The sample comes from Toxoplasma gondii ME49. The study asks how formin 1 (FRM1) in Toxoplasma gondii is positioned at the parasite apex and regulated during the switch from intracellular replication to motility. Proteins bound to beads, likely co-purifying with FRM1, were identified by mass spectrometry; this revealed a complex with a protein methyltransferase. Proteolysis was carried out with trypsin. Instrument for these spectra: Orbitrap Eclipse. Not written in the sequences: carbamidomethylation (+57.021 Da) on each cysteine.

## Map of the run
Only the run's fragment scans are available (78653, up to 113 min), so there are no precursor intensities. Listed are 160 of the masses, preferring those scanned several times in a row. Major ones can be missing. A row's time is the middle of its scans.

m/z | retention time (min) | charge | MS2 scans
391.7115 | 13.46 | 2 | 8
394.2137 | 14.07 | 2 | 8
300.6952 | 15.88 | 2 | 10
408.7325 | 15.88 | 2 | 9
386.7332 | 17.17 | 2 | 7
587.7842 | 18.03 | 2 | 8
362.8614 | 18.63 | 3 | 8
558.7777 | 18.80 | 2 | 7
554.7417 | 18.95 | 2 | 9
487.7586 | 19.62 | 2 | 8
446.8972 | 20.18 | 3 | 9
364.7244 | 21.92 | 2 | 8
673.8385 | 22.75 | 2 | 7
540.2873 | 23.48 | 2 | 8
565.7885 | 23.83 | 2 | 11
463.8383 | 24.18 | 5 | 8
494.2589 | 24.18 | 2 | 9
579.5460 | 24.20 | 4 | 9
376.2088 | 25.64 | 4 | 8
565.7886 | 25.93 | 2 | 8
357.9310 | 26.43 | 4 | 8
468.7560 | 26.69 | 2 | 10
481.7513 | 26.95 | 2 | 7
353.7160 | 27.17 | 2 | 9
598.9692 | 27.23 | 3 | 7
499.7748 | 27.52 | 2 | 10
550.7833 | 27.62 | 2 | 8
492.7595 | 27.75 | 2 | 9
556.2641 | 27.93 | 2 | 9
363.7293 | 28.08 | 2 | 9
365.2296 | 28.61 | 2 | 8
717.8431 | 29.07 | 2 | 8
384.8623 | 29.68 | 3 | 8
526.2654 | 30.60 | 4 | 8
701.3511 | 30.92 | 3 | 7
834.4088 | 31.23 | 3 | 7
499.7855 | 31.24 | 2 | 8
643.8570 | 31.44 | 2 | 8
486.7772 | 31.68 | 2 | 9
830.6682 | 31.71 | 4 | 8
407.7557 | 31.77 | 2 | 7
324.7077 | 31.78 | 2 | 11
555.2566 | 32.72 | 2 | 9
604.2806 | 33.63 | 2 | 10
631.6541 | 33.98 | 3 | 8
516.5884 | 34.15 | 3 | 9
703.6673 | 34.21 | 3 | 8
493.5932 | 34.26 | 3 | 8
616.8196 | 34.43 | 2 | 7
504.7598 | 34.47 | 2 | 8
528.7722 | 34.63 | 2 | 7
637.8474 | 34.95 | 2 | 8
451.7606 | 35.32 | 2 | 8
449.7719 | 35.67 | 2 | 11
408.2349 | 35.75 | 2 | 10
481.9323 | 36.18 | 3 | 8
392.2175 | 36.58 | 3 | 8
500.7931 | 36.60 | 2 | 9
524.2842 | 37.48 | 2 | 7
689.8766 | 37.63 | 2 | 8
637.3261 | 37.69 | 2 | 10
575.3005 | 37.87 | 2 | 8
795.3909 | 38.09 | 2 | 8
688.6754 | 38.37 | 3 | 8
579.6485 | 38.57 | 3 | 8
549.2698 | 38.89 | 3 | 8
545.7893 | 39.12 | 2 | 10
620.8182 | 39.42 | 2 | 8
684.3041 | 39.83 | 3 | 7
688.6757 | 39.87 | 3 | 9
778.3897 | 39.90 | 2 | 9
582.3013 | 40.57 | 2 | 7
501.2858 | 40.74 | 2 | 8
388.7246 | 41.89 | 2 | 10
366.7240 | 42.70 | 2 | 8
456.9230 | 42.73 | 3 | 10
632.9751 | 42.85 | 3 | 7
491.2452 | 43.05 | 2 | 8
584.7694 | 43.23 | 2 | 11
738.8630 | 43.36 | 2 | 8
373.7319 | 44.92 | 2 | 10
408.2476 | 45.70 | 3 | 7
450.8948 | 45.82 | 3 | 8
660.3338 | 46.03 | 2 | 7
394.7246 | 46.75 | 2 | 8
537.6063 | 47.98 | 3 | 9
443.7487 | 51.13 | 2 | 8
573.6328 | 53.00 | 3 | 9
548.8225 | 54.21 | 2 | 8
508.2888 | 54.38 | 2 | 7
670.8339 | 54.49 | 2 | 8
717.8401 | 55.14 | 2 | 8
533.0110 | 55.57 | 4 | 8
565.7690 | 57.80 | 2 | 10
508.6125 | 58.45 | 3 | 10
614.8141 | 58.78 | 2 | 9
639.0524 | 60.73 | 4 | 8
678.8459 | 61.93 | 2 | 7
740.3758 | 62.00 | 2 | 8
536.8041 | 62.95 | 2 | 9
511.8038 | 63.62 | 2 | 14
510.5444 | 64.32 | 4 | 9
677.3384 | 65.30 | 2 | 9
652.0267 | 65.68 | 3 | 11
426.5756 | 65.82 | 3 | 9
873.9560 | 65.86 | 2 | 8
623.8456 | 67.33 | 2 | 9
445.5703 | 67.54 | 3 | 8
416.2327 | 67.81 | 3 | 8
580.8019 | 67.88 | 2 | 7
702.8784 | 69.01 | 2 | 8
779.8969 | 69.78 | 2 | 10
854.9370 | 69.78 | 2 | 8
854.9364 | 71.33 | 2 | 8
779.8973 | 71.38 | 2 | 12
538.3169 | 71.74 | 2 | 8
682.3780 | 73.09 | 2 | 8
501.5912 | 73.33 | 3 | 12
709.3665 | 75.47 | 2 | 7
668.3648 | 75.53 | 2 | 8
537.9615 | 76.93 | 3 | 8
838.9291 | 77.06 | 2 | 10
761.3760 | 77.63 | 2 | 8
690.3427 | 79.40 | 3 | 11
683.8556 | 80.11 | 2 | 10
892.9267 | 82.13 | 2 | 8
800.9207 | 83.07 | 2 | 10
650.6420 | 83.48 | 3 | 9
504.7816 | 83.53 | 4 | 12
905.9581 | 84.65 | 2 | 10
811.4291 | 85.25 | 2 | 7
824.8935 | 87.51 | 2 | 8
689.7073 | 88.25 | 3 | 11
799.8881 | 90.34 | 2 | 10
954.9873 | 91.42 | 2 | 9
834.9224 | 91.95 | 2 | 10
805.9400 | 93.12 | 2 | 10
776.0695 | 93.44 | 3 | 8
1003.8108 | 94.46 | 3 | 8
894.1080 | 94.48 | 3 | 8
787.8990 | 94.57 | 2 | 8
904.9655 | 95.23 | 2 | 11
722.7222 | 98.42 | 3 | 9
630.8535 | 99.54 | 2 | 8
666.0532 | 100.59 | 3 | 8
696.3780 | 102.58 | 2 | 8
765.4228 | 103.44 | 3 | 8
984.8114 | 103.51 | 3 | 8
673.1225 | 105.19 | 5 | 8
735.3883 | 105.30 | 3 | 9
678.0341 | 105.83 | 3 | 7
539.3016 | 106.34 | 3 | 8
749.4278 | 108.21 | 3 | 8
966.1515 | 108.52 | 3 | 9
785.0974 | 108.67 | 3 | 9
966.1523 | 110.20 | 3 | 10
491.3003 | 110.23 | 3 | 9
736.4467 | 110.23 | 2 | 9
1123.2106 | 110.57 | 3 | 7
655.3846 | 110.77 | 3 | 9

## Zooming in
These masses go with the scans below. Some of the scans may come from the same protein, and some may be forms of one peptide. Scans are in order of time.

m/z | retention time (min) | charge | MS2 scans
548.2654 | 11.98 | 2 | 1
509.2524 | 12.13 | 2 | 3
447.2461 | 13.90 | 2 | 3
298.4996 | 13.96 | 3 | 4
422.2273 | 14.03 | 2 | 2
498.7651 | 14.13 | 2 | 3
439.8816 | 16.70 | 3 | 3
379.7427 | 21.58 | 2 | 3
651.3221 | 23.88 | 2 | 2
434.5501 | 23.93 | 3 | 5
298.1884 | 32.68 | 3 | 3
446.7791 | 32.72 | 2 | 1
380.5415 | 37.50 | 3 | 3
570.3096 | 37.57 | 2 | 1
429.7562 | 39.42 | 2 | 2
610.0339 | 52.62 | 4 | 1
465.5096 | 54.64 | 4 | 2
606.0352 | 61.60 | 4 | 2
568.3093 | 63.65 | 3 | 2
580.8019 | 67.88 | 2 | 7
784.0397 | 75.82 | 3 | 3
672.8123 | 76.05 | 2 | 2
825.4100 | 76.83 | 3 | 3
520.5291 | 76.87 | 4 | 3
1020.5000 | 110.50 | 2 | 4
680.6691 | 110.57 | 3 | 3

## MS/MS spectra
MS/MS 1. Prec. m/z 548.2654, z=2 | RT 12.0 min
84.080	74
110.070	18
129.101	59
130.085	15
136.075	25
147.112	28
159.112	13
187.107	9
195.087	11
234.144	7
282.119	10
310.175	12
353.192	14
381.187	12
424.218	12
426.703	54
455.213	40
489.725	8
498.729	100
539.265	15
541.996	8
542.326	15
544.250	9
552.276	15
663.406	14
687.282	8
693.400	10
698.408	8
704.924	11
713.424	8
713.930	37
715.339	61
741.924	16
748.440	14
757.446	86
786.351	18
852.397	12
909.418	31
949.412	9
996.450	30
Peptide: VSGHYQNYK
Reliability: 99%
Fragment matches:
147.11  y1
310.18  y2
424.22  y3
552.28  y4
715.34  y5
852.40  y6
426.70  y6^2+
909.42  y7
455.21  y7^2+
996.45  y8
498.73  y8^2+
187.11  b2
381.19  b4
544.25  b5
786.35  b7
949.41  b8
129.10  y1-H2O
130.09  y1-NH3
489.73  y8-H2O^2+
159.11  a2
353.19  a4
195.09  internal GH
282.12  internal SGH
84.08  immonium K-NH3
110.07  immonium H
136.08  immonium Y

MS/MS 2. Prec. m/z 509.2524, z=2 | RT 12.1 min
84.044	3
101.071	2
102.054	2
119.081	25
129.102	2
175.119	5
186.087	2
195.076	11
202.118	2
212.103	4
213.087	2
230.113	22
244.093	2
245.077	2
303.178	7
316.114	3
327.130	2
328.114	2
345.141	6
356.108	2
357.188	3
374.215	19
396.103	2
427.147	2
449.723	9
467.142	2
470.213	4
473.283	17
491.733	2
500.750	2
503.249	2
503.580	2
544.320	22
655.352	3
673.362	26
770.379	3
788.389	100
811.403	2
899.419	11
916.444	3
Peptide: TQDEAVAGAR
Reliability: 99%
Fragment matches:
175.12  y1
303.18  y3
374.22  y4
473.28  y5
544.32  y6
673.36  y7
788.39  y8
916.44  y9
230.11  b2
345.14  b3
357.19  y4-NH3
655.35  y7-H2O
770.38  y8-H2O
899.42  y9-NH3
449.72  y9-H2O^2+
212.10  b2-H2O
213.09  b2-NH3
327.13  b3-H2O
328.11  b3-NH3
202.12  a2
244.09  internal QD
245.08  internal DE
316.11  internal DEA
84.04  immonium E-H2O
101.07  immonium Q
102.05  immonium E

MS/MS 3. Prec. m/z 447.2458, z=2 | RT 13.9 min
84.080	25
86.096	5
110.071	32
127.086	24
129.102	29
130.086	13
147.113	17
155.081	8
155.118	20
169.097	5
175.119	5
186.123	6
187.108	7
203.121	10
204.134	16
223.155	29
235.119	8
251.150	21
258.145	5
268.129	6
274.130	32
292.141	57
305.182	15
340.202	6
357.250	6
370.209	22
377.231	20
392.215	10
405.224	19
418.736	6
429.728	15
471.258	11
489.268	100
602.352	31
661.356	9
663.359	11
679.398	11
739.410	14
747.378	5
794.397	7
Peptide: GPHIPSTGK
Reliability: 99%
Fragment matches:
147.11  y1
204.13  y2
305.18  y3
392.22  y4
489.27  y5
602.35  y6
739.41  y7
370.21  y7^2+
418.74  y8^2+
155.08  b2
292.14  b3
405.22  b4
747.38  b8
129.10  y1-H2O
130.09  y1-NH3
186.12  y2-H2O
187.11  y2-NH3
471.26  y5-H2O
274.13  b3-H2O
127.09  a2
377.23  a4
223.16  internal HI-CO
235.12  internal PH
251.15  internal HI
84.08  immonium K-NH3
86.10  immonium L/I
110.07  immonium H

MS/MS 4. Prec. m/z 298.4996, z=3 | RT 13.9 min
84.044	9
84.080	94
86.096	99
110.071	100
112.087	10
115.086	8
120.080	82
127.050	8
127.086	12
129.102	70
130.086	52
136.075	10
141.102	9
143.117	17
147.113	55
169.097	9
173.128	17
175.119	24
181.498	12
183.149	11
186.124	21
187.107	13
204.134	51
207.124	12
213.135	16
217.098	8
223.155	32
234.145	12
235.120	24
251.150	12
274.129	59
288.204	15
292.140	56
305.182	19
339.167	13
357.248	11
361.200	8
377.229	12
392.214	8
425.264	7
The same neutral mass as scan 3, at another charge and at about the same time. Recurring here: that scan's b3, y1, y2, y3 and y4.
Peptide: GPHIPSTGK
Reliability: 99%
Fragment matches:
147.11  y1
204.13  y2
305.18  y3
392.21  y4
292.14  b3
129.10  y1-H2O
130.09  y1-NH3
186.12  y2-H2O
187.11  y2-NH3
361.20  y7-H2O^2+
274.13  b3-H2O
127.09  a2
207.12  internal PH-CO
223.16  internal HI-CO
235.12  internal PH
251.15  internal HI
84.08  immonium K-NH3
86.10  immonium L/I
110.07  immonium H

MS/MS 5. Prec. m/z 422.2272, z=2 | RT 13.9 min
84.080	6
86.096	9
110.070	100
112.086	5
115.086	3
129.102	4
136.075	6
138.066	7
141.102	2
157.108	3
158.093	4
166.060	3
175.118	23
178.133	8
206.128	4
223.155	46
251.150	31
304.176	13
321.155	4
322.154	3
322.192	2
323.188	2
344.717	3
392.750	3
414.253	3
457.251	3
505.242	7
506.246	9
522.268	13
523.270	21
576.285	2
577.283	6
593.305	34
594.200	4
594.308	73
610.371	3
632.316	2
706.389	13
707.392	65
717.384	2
Peptide: HLAPSYR
Reliability: 99%
Fragment matches:
175.12  y1
522.27  y4
593.31  y5
706.39  y6
251.15  b2
322.19  b3
157.11  y1-H2O
158.09  y1-NH3
321.16  y2-NH3
505.24  y4-NH3
304.18  b3-H2O
223.16  a2
86.10  immonium L/I
110.07  immonium H
112.09  immonium R-NH3
136.08  immonium Y

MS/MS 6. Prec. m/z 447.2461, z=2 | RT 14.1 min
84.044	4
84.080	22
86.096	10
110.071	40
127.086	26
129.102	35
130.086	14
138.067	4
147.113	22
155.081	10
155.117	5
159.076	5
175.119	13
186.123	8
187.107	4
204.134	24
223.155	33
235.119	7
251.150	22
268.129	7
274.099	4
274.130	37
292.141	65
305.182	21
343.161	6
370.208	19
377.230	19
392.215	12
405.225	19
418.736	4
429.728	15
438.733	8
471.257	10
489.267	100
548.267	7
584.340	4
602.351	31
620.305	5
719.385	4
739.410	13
Same precursor as scan 3 and at about the same time. The peaks in common include scan 3's y2, y3, y4, y5, y6, y7, y7^2+ and y8^2+.
Peptide: GPHIPSTGK
Reliability: 99%
Fragment matches:
147.11  y1
204.13  y2
305.18  y3
392.22  y4
489.27  y5
602.35  y6
739.41  y7
370.21  y7^2+
418.74  y8^2+
155.08  b2
292.14  b3
405.23  b4
129.10  y1-H2O
130.09  y1-NH3
186.12  y2-H2O
187.11  y2-NH3
471.26  y5-H2O
584.34  y6-H2O
274.13  b3-H2O
127.09  a2
377.23  a4
438.73  precursor-NH3^2+
159.08  internal TG
223.16  internal HI-CO
235.12  internal PH
251.15  internal HI
343.16  internal PSTG
84.08  immonium K-NH3
86.10  immonium L/I
110.07  immonium H

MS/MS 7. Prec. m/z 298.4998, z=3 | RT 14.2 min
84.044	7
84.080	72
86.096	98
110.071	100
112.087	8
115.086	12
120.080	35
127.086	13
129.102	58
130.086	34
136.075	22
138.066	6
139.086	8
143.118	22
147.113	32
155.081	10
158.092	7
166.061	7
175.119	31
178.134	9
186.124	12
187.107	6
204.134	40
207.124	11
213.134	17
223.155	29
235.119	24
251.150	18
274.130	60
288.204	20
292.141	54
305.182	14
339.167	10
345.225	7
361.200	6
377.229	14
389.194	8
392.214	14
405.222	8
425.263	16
The same neutral mass as scan 6, in a different charge state and at about the same time. Shared peaks include that scan's b2, b3, b4, y1, y2, y3 and y4.
Peptide: GPHIPSTGK
Reliability: 99%
Fragment matches:
147.11  y1
204.13  y2
305.18  y3
392.21  y4
155.08  b2
292.14  b3
405.22  b4
129.10  y1-H2O
130.09  y1-NH3
186.12  y2-H2O
187.11  y2-NH3
361.20  y7-H2O^2+
274.13  b3-H2O
127.09  a2
377.23  a4
207.12  internal PH-CO
223.16  internal HI-CO
235.12  internal PH
251.15  internal HI
84.08  immonium K-NH3
86.10  immonium L/I
110.07  immonium H

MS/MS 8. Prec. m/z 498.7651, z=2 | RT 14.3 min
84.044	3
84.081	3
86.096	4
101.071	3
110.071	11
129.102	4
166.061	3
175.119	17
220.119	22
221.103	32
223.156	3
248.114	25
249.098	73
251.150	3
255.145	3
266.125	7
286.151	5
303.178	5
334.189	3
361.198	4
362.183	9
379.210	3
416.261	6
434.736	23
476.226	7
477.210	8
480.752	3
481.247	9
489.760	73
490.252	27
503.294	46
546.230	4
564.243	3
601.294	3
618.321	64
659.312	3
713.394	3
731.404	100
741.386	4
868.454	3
Peptide: QHLDSLQR
Reliability: 99%
Fragment matches:
175.12  y1
303.18  y2
416.26  y3
503.29  y4
618.32  y5
731.40  y6
434.74  y7^2+
266.13  b2
379.21  b3
286.15  y2-NH3
601.29  y5-NH3
713.39  y6-H2O
248.11  b2-H2O
249.10  b2-NH3
361.20  b3-H2O
362.18  b3-NH3
476.23  b4-H2O
477.21  b4-NH3
564.24  b5-NH3
101.07  a1
489.76  precursor-H2O^2+
490.25  precursor-NH3^2+
223.16  internal HL-CO
251.15  internal HL
84.04  immonium Q-NH3
86.10  immonium L/I
110.07  immonium H

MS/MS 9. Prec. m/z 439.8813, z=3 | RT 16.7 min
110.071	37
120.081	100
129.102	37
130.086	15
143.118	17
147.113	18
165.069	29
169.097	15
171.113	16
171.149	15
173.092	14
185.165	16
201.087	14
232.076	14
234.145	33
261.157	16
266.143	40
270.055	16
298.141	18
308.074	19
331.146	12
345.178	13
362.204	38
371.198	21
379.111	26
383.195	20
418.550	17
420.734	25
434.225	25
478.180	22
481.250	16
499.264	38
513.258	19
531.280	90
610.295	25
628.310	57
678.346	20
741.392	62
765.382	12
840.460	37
Peptide: M(+15.99)CAVVIEHTGGK
Reliability: 99%
Fragment matches:
147.11  y1
261.16  y3
362.20  y4
499.26  y5
628.31  y6
741.39  y7
371.20  y7^2+
840.46  y8
420.73  y8^2+
308.07  b2
379.11  b3
478.18  b4
129.10  y1-H2O
130.09  y1-NH3
345.18  y4-NH3
173.09  y4-NH3^2+
481.25  y5-H2O
610.30  y6-H2O
418.55  precursor-CH4SO^3+
143.12  internal AV-CO
171.11  internal AV
232.08  internal CA
331.15  internal CAV
110.07  immonium H

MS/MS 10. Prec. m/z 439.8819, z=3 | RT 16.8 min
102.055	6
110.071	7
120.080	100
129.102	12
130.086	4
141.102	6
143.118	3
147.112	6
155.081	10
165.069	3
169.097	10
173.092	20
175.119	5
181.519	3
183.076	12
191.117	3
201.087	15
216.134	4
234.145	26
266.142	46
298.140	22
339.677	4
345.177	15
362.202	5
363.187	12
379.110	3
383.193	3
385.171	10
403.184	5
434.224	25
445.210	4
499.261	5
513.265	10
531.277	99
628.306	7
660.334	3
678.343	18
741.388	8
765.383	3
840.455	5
The same precursor as scan 9 and at about the same time. Recurring here: scan 9's b3, y1, y4, y5, y6, y7 and y8.
Peptide: M(+15.99)CAVVIEHTGGK
Reliability: 99%
Fragment matches:
147.11  y1
362.20  y4
499.26  y5
628.31  y6
741.39  y7
840.46  y8
379.11  b3
129.10  y1-H2O
130.09  y1-NH3
345.18  y4-NH3
173.09  y4-NH3^2+
102.06  immonium E
110.07  immonium H
Probably co-isolated: EAFPAESK (2+), giving b2 201.09, y2 234.15, y3 363.19, y4 434.22, b4 445.21, y5 531.28, y6 678.34

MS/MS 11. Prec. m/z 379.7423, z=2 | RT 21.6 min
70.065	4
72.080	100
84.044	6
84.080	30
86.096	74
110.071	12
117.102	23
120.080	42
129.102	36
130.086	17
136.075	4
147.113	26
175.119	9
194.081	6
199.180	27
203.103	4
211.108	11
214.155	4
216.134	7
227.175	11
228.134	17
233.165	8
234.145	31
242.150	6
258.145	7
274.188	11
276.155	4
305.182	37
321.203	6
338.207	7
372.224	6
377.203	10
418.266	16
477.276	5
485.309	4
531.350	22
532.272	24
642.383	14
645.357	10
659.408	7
Peptide: VQLIASK
Reliability: 99%
Fragment matches:
147.11  y1
234.15  y2
305.18  y3
418.27  y4
531.35  y5
659.41  y6
228.13  b2
129.10  y1-H2O
130.09  y1-NH3
216.13  y2-H2O
642.38  y6-NH3
321.20  y6-H2O^2+
211.11  b2-NH3
199.18  internal LI-CO
214.16  internal QL-CO
227.18  internal LI
242.15  internal QL
72.08  immonium V
84.04  immonium Q-NH3
84.08  immonium K-NH3
86.10  immonium L/I

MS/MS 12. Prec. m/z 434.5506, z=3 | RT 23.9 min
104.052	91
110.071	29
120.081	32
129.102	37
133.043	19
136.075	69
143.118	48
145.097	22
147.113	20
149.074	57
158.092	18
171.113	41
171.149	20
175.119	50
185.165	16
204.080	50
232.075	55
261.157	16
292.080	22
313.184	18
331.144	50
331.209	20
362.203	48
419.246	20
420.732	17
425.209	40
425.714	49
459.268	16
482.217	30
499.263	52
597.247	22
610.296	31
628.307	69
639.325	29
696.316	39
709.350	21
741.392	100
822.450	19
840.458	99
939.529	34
Compared with scan 9, the neutral mass is about 15.99 Da lighter. Recurring here: scan 9's y1, y3, y4, y5, y6, y7, y8 and y8^2+. Moved by the same mass: scan 9's b2 to 292.08.
Peptide: MCAVVIEHTGGK
Reliability: 99%
Fragment matches:
147.11  y1
261.16  y3
362.20  y4
499.26  y5
628.31  y6
741.39  y7
840.46  y8
420.73  y8^2+
939.53  y9
292.08  b2
129.10  y1-H2O
610.30  y6-H2O
822.45  y8-H2O
143.12  internal AV-CO
171.11  internal AV
204.08  internal CA-CO
232.08  internal CA
331.14  internal CAV
104.05  immonium M
110.07  immonium H
133.04  immonium C(cam)

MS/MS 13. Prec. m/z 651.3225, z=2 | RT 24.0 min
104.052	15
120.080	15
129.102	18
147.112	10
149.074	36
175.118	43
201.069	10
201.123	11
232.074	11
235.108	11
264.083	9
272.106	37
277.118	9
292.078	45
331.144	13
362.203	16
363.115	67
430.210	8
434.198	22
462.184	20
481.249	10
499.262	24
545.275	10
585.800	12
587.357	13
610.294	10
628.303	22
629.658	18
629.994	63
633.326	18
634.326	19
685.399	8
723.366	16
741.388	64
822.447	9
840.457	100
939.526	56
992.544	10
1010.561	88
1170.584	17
Same neutral mass as scan 12, in a different charge state and at about the same time. Shared peaks include that scan's b2, y1, y4, y5, y6, y7, y8 and y9.
Peptide: MCAVVIEHTGGK
Reliability: 99%
Fragment matches:
147.11  y1
362.20  y4
499.26  y5
628.30  y6
741.39  y7
840.46  y8
939.53  y9
1010.56  y10
1170.58  y11
585.80  y11^2+
292.08  b2
363.12  b3
462.18  b4
129.10  y1-H2O
481.25  y5-H2O
610.29  y6-H2O
822.45  y8-H2O
992.54  y10-H2O
264.08  a2
232.07  internal CA
331.14  internal CAV
430.21  internal CAVV
104.05  immonium M

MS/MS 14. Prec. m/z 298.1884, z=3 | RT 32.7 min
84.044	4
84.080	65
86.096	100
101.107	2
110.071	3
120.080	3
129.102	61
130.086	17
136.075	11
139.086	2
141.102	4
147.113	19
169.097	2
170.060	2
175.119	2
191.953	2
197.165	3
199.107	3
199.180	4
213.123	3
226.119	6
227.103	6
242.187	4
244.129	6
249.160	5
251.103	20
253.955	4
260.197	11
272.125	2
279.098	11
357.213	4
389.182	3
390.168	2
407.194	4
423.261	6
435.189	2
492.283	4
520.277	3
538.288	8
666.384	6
Peptide: LLKDYLK
Reliability: 99%
Fragment matches:
147.11  y1
260.20  y2
423.26  y3
538.29  y4
666.38  y5
129.10  y1-H2O
130.09  y1-NH3
242.19  y2-H2O
520.28  y4-H2O
199.18  a2
244.13  internal KD
251.10  internal DY-CO
279.10  internal DY
357.21  internal LKD
407.19  internal KDY
84.08  immonium K-NH3
86.10  immonium L/I
101.11  immonium K
136.08  immonium Y

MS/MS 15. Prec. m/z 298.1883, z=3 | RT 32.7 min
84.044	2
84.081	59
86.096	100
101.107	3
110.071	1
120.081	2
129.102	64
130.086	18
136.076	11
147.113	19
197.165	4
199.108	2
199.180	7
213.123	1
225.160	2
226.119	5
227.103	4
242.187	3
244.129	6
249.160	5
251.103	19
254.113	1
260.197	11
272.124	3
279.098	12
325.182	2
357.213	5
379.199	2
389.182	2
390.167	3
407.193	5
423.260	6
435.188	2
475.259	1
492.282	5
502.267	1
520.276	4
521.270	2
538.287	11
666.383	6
The same precursor as scan 14 and at about the same time. Recurring here: that scan's y1, y2, y3, y4 and y5.
Peptide: LLKDYLK
Reliability: 99%
Fragment matches:
147.11  y1
260.20  y2
423.26  y3
538.29  y4
666.38  y5
129.10  y1-H2O
130.09  y1-NH3
242.19  y2-H2O
520.28  y4-H2O
325.18  y5-NH3^2+
199.18  a2
244.13  internal KD
251.10  internal DY-CO
279.10  internal DY
357.21  internal LKD
407.19  internal KDY
84.08  immonium K-NH3
86.10  immonium L/I
101.11  immonium K
136.08  immonium Y

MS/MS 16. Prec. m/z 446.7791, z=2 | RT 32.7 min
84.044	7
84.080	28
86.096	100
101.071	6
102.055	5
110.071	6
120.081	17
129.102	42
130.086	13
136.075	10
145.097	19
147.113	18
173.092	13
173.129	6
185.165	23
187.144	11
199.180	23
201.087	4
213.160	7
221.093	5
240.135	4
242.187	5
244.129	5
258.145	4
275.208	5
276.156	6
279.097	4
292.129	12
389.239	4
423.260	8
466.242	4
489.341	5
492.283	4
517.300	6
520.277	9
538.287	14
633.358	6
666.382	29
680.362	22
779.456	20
Same neutral mass as scan 14, in a different charge state and at about the same time. Shared peaks include scan 14's y1, y3, y4 and y5.
Peptide: LLKDYLK
Reliability: 99%
Fragment matches:
147.11  y1
423.26  y3
538.29  y4
666.38  y5
633.36  b5
129.10  y1-H2O
130.09  y1-NH3
242.19  y2-H2O
520.28  y4-H2O
199.18  a2
244.13  internal KD
279.10  internal DY
84.08  immonium K-NH3
86.10  immonium L/I
136.08  immonium Y

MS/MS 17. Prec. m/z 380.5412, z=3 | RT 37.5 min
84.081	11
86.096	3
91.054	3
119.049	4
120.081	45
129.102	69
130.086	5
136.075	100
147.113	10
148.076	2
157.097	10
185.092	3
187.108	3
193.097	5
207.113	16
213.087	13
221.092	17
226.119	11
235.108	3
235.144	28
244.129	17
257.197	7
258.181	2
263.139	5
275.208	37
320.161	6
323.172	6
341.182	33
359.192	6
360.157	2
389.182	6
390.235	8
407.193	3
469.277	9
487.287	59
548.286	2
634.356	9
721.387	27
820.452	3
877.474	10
Peptide: VYGVSFPDKK
Reliability: 99%
Fragment matches:
147.11  y1
275.21  y2
390.24  y3
487.29  y4
634.36  y5
721.39  y6
820.45  y7
877.47  y8
263.14  b2
320.16  b3
129.10  y1-H2O
130.09  y1-NH3
257.20  y2-H2O
258.18  y2-NH3
187.11  y3-NH3^2+
469.28  y4-H2O
235.14  a2
157.10  internal GV
185.09  internal PD-CO
193.10  internal YG-CO
207.11  internal SF-CO
213.09  internal PD
221.09  internal YG
235.11  internal SF
244.13  internal DK
341.18  internal PDK
360.16  internal FPD
407.19  internal YGVS
84.08  immonium K-NH3
120.08  immonium F
136.08  immonium Y

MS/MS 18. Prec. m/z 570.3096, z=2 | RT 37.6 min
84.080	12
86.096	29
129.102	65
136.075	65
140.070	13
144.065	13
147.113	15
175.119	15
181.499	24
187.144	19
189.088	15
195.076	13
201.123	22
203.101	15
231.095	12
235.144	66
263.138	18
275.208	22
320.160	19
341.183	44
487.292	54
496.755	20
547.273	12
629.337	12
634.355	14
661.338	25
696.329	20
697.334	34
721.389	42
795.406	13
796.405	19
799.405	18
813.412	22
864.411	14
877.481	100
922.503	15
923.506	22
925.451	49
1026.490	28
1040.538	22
The same neutral mass as scan 17, at another charge and at about the same time. Shared peaks include scan 17's b2, b3, y1, y2, y4, y5, y6 and y8.
Peptide: VYGVSFPDKK
Reliability: 99%
Fragment matches:
147.11  y1
275.21  y2
487.29  y4
634.36  y5
721.39  y6
877.48  y8
1040.54  y9
263.14  b2
320.16  b3
129.10  y1-H2O
235.14  a2
341.18  internal PDK
84.08  immonium K-NH3
136.08  immonium Y

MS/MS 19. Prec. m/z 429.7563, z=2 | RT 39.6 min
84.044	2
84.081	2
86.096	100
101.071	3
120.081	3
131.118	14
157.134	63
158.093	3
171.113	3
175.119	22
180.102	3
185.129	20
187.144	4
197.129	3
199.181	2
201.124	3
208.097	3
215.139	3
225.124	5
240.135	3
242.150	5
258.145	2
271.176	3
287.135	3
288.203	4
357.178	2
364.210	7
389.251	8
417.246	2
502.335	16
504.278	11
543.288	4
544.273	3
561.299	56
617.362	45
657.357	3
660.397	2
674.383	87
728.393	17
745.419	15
Peptide: AILGSIER
Reliability: 95%
Fragment matches:
175.12  y1
417.25  y3
504.28  y4
561.30  y5
674.38  y6
185.13  b2
158.09  y1-NH3
287.14  y2-NH3
543.29  y5-H2O
544.27  y5-NH3
657.36  y6-NH3
157.13  a2
171.11  internal LG
201.12  internal SI
240.14  internal LGS-H2O
258.15  internal LGS
84.04  immonium E-H2O
86.10  immonium L/I

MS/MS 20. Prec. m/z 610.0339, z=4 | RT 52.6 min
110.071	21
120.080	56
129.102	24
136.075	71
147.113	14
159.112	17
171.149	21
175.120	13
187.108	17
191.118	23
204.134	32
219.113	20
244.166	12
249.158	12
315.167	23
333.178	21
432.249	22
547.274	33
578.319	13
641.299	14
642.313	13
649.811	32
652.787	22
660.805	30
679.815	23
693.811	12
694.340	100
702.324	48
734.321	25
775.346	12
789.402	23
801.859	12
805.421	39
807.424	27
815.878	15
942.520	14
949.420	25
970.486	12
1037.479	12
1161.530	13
Relative to scan 1, this peptide measures about 1341.59 Da heavier. Shared peaks include that scan's b2, b8 and y1.
Peptide: VSGHYQNYKENM(+15.99)YLFDVEGK
Reliability: 99%
Fragment matches:
147.11  y1
204.13  y2
333.18  y3
432.25  y4
547.27  y5
694.34  y6
807.42  y7
970.49  y8
187.11  b2
949.42  b8
660.81  b11^2+
734.32  b12^2+
702.32  b17^3+
129.10  y1-H2O
315.17  y3-H2O
789.40  y7-H2O
159.11  a2
110.07  immonium H
120.08  immonium F
136.08  immonium Y

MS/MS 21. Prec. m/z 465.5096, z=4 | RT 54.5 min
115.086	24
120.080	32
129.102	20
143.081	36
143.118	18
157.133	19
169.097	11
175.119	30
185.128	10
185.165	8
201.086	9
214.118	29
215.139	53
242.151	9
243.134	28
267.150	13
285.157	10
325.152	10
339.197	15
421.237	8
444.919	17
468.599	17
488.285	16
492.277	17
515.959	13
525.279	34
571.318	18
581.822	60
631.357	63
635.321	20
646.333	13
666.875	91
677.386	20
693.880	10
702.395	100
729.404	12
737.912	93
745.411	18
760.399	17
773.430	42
Peptide: LEAAAAAVIKEDQAFRR
Reliability: 99%
Fragment matches:
175.12  y1
677.39  y5
339.20  y5^2+
525.28  y8^2+
581.82  y9^2+
631.36  y10^2+
421.24  y10^3+
666.88  y11^2+
444.92  y11^3+
702.40  y12^2+
468.60  y12^3+
737.91  y13^2+
492.28  y13^3+
773.43  y14^2+
515.96  y14^3+
243.13  b2
693.88  y12-NH3^2+
729.40  y13-NH3^2+
215.14  a2
115.09  internal AA-CO
143.08  internal AA
201.09  internal EA
214.12  internal AAA
242.15  internal AAV
285.16  internal AAAA
120.08  immonium F

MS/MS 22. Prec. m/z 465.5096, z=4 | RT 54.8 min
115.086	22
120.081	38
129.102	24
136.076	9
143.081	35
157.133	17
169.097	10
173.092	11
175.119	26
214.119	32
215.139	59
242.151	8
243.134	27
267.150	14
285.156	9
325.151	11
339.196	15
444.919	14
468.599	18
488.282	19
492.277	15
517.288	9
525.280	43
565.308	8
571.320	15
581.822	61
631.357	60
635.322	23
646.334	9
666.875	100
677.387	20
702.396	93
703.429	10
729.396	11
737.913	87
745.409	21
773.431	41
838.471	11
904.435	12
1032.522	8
The same precursor as scan 21 and at about the same time. Shared peaks include scan 21's y10^2+, y11^2+, y11^3+, y12^2+, y12^3+, y13^2+, y13^3+ and y14^2+.
Peptide: LEAAAAAVIKEDQAFRR
Reliability: 99%
Fragment matches:
175.12  y1
677.39  y5
339.20  y5^2+
525.28  y8^2+
581.82  y9^2+
631.36  y10^2+
666.88  y11^2+
444.92  y11^3+
702.40  y12^2+
468.60  y12^3+
737.91  y13^2+
492.28  y13^3+
773.43  y14^2+
243.13  b2
904.44  y7-NH3
1032.52  y8-NH3
729.40  y13-NH3^2+
215.14  a2
115.09  internal AA-CO
143.08  internal AA
214.12  internal AAA
242.15  internal AAV
285.16  internal AAAA
120.08  immonium F

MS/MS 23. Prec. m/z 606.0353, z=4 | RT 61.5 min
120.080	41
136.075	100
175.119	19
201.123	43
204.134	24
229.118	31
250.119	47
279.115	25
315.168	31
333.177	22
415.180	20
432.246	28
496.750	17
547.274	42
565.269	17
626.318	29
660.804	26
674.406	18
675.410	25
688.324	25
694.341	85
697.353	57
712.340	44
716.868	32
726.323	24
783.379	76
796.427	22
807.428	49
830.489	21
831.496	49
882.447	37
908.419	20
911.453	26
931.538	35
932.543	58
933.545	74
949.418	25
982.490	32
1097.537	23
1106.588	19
Against scan 20, this peptide measures about 15.99 Da lighter. Recurring here: scan 20's b8, b11^2+, y2, y3, y4, y5, y6 and y7. Moved by the same mass, divided by the ion's charge: that scan's b12^2+ to 726.32.
Peptide: VSGHYQNYKENMYLFDVEGK
Reliability: 90%
Fragment matches:
204.13  y2
333.18  y3
432.25  y4
547.27  y5
694.34  y6
807.43  y7
949.42  b8
660.80  b11^2+
726.32  b12^2+
315.17  y3-H2O
120.08  immonium F
136.08  immonium Y

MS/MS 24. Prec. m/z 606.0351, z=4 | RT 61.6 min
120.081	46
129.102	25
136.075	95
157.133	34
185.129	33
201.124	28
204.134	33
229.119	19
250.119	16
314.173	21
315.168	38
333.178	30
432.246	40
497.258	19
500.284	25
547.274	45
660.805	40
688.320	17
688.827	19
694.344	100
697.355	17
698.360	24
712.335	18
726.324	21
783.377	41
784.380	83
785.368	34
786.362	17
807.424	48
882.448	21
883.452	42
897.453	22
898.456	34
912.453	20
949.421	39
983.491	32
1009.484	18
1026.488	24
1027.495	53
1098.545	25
Same precursor as scan 23 and at about the same time. The peaks in common include that scan's b11^2+, b12^2+, y2, y3, y4, y5, y6 and y7.
Peptide: VSGHYQNYKENMYLFDVEGK
Reliability: 99%
Fragment matches:
204.13  y2
333.18  y3
432.25  y4
547.27  y5
694.34  y6
807.42  y7
786.36  b7
949.42  b8
660.81  b11^2+
726.32  b12^2+
129.10  y1-H2O
315.17  y3-H2O
201.12  internal VE-CO
229.12  internal VE
120.08  immonium F
136.08  immonium Y

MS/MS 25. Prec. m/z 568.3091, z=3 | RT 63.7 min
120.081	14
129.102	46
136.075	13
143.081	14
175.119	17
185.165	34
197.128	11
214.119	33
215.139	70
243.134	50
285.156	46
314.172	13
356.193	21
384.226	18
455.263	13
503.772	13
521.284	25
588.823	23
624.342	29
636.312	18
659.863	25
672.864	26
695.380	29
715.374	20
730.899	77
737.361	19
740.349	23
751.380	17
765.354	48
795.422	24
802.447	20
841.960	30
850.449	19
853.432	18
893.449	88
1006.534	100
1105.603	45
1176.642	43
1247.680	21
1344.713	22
Against scan 21, this peptide measures about 156.10 Da lighter. Shared peaks include that scan's b2 and y1. Moved by the same mass, divided by the ion's charge: scan 21's y5 to 521.28 (y4 here), y9^2+ to 503.77 (y8^2+ here), y11^2+ to 588.82 (y10^2+ here), y12^2+ to 624.34 (y11^2+ here), y13^2+ to 659.86 (y12^2+ here).
Peptide: LEAAAAAVIKEDQAFR
Reliability: 99%
Fragment matches:
175.12  y1
521.28  y4
636.31  y5
765.35  y6
893.45  y7
1006.53  y8
503.77  y8^2+
1105.60  y9
1176.64  y10
588.82  y10^2+
1247.68  y11
624.34  y11^2+
659.86  y12^2+
695.38  y13^2+
730.90  y14^2+
795.42  y15^2+
243.13  b2
314.17  b3
215.14  a2
143.08  internal AA
214.12  internal AAA
285.16  internal AAAA
120.08  immonium F

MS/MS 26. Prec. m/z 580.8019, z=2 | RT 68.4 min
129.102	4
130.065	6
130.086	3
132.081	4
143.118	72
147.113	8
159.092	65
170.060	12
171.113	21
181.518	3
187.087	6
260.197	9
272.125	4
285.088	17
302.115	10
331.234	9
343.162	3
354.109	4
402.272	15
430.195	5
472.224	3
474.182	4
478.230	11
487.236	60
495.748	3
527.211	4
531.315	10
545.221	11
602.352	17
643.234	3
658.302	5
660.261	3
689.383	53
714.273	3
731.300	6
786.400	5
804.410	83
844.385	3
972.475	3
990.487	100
Peptide: AVWDSAEAALK
Reliability: 99%
Fragment matches:
147.11  y1
260.20  y2
331.23  y3
402.27  y4
531.32  y5
602.35  y6
689.38  y7
804.41  y8
990.49  y9
495.75  y9^2+
171.11  b2
472.22  b4
129.10  y1-H2O
130.09  y1-NH3
786.40  y8-H2O
972.48  y9-H2O
487.24  y9-NH3^2+
143.12  a2
272.13  internal AEA
302.12  internal WD
343.16  internal AEAA
159.09  immonium W

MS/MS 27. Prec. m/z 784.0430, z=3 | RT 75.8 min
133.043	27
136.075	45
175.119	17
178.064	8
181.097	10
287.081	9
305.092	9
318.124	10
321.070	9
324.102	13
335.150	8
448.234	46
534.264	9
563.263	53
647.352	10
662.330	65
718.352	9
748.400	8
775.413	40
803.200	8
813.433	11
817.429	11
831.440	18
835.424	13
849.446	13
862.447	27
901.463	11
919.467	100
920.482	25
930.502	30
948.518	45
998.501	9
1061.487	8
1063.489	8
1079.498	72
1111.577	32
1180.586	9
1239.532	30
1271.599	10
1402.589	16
Peptide: IPEHGLTTVYCCGSLVDLCR
Reliability: 90%
Fragment matches:
175.12  y1
335.15  y2
448.23  y3
563.26  y4
662.33  y5
775.41  y6
862.45  y7
919.47  y8
1079.50  y9
1239.53  y10
1402.59  y11
534.26  b5
647.35  b6
748.40  b7
849.45  b8
948.52  b9
1111.58  b10
1271.60  b11
318.12  y2-NH3
901.46  y8-H2O
1061.49  y9-H2O
831.44  b8-H2O
930.50  b9-H2O
287.08  internal CGS-H2O
305.09  internal CGS
321.07  internal CC
324.10  internal YC
133.04  immonium C(cam)
136.08  immonium Y

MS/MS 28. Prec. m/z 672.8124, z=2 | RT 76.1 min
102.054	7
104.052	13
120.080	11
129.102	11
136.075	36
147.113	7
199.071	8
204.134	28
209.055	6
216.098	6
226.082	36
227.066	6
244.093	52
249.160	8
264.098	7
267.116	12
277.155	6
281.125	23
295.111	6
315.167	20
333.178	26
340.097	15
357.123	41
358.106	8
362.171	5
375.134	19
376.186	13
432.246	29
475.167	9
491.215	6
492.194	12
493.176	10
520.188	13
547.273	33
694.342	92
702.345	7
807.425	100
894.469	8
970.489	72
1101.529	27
Relative to scan 24, the neutral mass is about 1076.50 Da lighter. Recurring here: scan 24's y2, y3, y4, y5, y6 and y7.
Peptide: ENMYLFDVEGK
Reliability: 99%
Fragment matches:
147.11  y1
204.13  y2
333.18  y3
432.25  y4
547.27  y5
694.34  y6
807.43  y7
970.49  y8
1101.53  y9
244.09  b2
375.13  b3
129.10  y1-H2O
315.17  y3-H2O
226.08  b2-H2O
227.07  b2-NH3
357.12  b3-H2O
358.11  b3-NH3
520.19  b4-H2O
102.05  a1
216.10  a2
249.16  internal YL-CO
267.12  internal MY-CO
277.16  internal YL
295.11  internal MY
362.17  internal FDV
376.19  internal LFD
491.22  internal FDVE
104.05  immonium M
120.08  immonium F
136.08  immonium Y

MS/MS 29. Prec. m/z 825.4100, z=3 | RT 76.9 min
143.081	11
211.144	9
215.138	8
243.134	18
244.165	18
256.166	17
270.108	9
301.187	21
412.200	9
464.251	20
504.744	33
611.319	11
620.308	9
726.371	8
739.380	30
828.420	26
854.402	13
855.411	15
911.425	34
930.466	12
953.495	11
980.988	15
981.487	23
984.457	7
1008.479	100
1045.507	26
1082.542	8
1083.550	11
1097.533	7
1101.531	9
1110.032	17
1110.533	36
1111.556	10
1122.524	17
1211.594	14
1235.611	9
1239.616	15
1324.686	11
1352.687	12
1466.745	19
Peptide: AALEETGRPWQLNPGDGAFYGPK
Reliability: 99%
Fragment matches:
244.17  y2
301.19  y3
464.25  y4
611.32  y5
739.38  y7
854.40  y8
911.43  y9
1008.48  y10
504.74  y10^2+
1122.52  y11
1235.61  y12
930.47  y17^2+
980.99  y18^2+
1045.51  y19^2+
1110.03  y20^2+
143.08  b2
256.17  b3
828.42  b8
1111.56  b10
1239.62  b11
620.31  b11^2+
1352.69  b12
1466.75  b13
215.14  internal LE-CO
243.13  internal LE
270.11  internal PGD
412.20  internal PWQ
981.49  y18^2+ 13C
1110.53  y20^2+ 13C

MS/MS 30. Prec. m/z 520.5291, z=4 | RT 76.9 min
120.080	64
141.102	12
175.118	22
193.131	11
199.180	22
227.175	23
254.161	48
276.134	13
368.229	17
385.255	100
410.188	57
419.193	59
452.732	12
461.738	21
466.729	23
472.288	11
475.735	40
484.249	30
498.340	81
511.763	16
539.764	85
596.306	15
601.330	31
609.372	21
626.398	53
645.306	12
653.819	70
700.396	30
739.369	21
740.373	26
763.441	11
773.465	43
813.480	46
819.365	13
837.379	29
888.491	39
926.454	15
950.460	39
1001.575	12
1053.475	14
Peptide: RPHQCGTIQLDFQLPIR
Reliability: 99%
Fragment matches:
175.12  y1
385.26  y3
193.13  y3^2+
498.34  y4
626.40  y5
773.47  y6
888.49  y7
1001.58  y8
254.16  b2
837.38  b7
419.19  b7^2+
950.46  b8
475.74  b8^2+
539.76  b9^2+
596.31  b10^2+
653.82  b11^2+
368.23  y3-NH3
609.37  y5-NH3
819.37  b7-H2O
410.19  b7-H2O^2+
466.73  b8-H2O^2+
645.31  b11-NH3^2+
276.13  internal FQ
120.08  immonium F
Probably co-isolated: LLLVEIPSR (2+), giving b2 227.18, y4 472.29, y5 601.33, y6 700.40, y7 813.48

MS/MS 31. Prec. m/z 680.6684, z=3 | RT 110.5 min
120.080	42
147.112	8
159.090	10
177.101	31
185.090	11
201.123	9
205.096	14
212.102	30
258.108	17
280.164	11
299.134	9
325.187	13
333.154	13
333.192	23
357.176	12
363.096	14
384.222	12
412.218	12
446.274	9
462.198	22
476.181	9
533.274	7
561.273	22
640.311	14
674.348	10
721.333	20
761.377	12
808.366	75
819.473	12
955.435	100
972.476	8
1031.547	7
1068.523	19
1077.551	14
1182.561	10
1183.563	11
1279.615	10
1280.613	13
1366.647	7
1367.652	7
Peptide: GFQEVISPNIFSCDLWK
Reliability: 99%
Fragment matches:
147.11  y1
333.19  y2
446.27  y3
721.33  y5
808.37  y6
955.44  y7
1068.52  y8
1182.56  y9
1279.62  y10
640.31  y10^2+
1366.65  y11
205.10  b2
333.15  b3
462.20  b4
561.27  b5
674.35  b6
761.38  b7
972.48  b9
177.10  a2
533.27  a5
185.09  internal SP
201.12  internal IS
212.10  internal PN
258.11  internal QE
299.13  internal SPN
325.19  internal PNI
357.18  internal QEV
363.10  internal SCD
412.22  internal ISPN
476.18  internal SCDL
120.08  immonium F
159.09  immonium W
1183.56  y9 13C
1280.61  y10 13C
1367.65  y11 13C

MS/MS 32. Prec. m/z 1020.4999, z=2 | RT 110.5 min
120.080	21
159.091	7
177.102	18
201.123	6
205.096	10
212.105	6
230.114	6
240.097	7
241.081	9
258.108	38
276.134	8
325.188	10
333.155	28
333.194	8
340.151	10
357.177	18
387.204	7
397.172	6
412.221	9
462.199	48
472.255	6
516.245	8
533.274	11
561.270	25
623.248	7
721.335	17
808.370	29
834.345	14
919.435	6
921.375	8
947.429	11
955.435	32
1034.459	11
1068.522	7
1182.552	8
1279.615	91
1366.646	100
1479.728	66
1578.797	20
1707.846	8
The same neutral mass as scan 31, at another charge and at about the same time. Recurring here: that scan's y2, y5, y6, y7, y8, y9, y10 and y11.
Peptide: GFQEVISPNIFSCDLWK
Reliability: 99%
Fragment matches:
333.19  y2
721.34  y5
808.37  y6
955.44  y7
1068.52  y8
1182.55  y9
1279.62  y10
1366.65  y11
1479.73  y12
1578.80  y13
1707.85  y14
205.10  b2
333.16  b3
462.20  b4
561.27  b5
177.10  a2
533.27  a5
201.12  internal IS
212.11  internal PN
230.11  internal QE-CO
240.10  internal QE-H2O
258.11  internal QE
276.13  internal FQ
325.19  internal PNI
357.18  internal QEV
412.22  internal ISPN
472.26  internal PNIF
120.08  immonium F
159.09  immonium W

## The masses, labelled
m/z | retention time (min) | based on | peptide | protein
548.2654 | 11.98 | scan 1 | VSGHYQNYK | threonine--tRNA ligase (S8EWL8)
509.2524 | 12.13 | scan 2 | TQDEAVAGAR | threonine--tRNA ligase (S8EWL8)
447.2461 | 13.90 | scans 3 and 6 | GPHIPSTGK | threonine--tRNA ligase (S8EWL8)
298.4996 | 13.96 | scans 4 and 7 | GPHIPSTGK | threonine--tRNA ligase (S8EWL8)
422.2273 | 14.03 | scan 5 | HLAPSYR | threonine--tRNA ligase (S8EWL8)
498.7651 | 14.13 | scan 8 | QHLDSLQR | threonine--tRNA ligase (S8EWL8)
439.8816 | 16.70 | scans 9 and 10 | M(+15.99)CAVVIEHTGGK | threonine--tRNA ligase (S8EWL8)
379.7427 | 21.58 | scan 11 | VQLIASK | threonine--tRNA ligase (S8EWL8)
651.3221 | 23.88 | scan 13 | MCAVVIEHTGGK | threonine--tRNA ligase (S8EWL8)
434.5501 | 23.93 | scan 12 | MCAVVIEHTGGK | threonine--tRNA ligase (S8EWL8)
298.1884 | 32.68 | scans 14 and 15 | LLKDYLK | threonine--tRNA ligase (S8EWL8)
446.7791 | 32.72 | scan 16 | LLKDYLK | threonine--tRNA ligase (S8EWL8)
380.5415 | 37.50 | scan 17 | VYGVSFPDKK | threonine--tRNA ligase (S8EWL8)
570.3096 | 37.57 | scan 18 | VYGVSFPDKK | threonine--tRNA ligase (S8EWL8)
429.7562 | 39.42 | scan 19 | AILGSIER | threonine--tRNA ligase (S8EWL8)
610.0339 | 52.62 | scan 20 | VSGHYQNYKENM(+15.99)YLFDVEGK | threonine--tRNA ligase (S8EWL8)
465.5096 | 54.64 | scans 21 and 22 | LEAAAAAVIKEDQAFRR | threonine--tRNA ligase (S8EWL8)
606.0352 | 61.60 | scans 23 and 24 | VSGHYQNYKENMYLFDVEGK | threonine--tRNA ligase (S8EWL8)
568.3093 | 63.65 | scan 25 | LEAAAAAVIKEDQAFR | threonine--tRNA ligase (S8EWL8)
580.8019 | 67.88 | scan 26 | AVWDSAEAALK | threonine--tRNA ligase (S8EWL8)
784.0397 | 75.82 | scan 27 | IPEHGLTTVYCCGSLVDLCR | threonine--tRNA ligase (S8EWL8)
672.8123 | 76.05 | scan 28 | ENMYLFDVEGK | threonine--tRNA ligase (S8EWL8)
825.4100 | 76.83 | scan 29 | AALEETGRPWQLNPGDGAFYGPK | threonine--tRNA ligase (S8EWL8)
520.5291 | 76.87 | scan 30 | RPHQCGTIQLDFQLPIR | threonine--tRNA ligase (S8EWL8)
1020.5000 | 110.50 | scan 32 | GFQEVISPNIFSCDLWK | threonine--tRNA ligase (S8EWL8)
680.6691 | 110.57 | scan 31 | GFQEVISPNIFSCDLWK | threonine--tRNA ligase (S8EWL8)

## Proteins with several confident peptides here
- Scans 1, 2, 3, 4, 5, 6, 7, 8, 9, 10, 11, 12, 13, 14, 15, 16, 17, 18, 19, 20, 21, 22, 23, 24, 25, 26, 27, 28, 29, 30, 31 and 32: 19 peptides of threonine--tRNA ligase (TGME49_300260, S8EWL8). These scans cover residues 275-291, 310-345, 363-387, 443-479, 497-503, 585-618, 629-645, 652-661 and 706-725 of its 844 residues.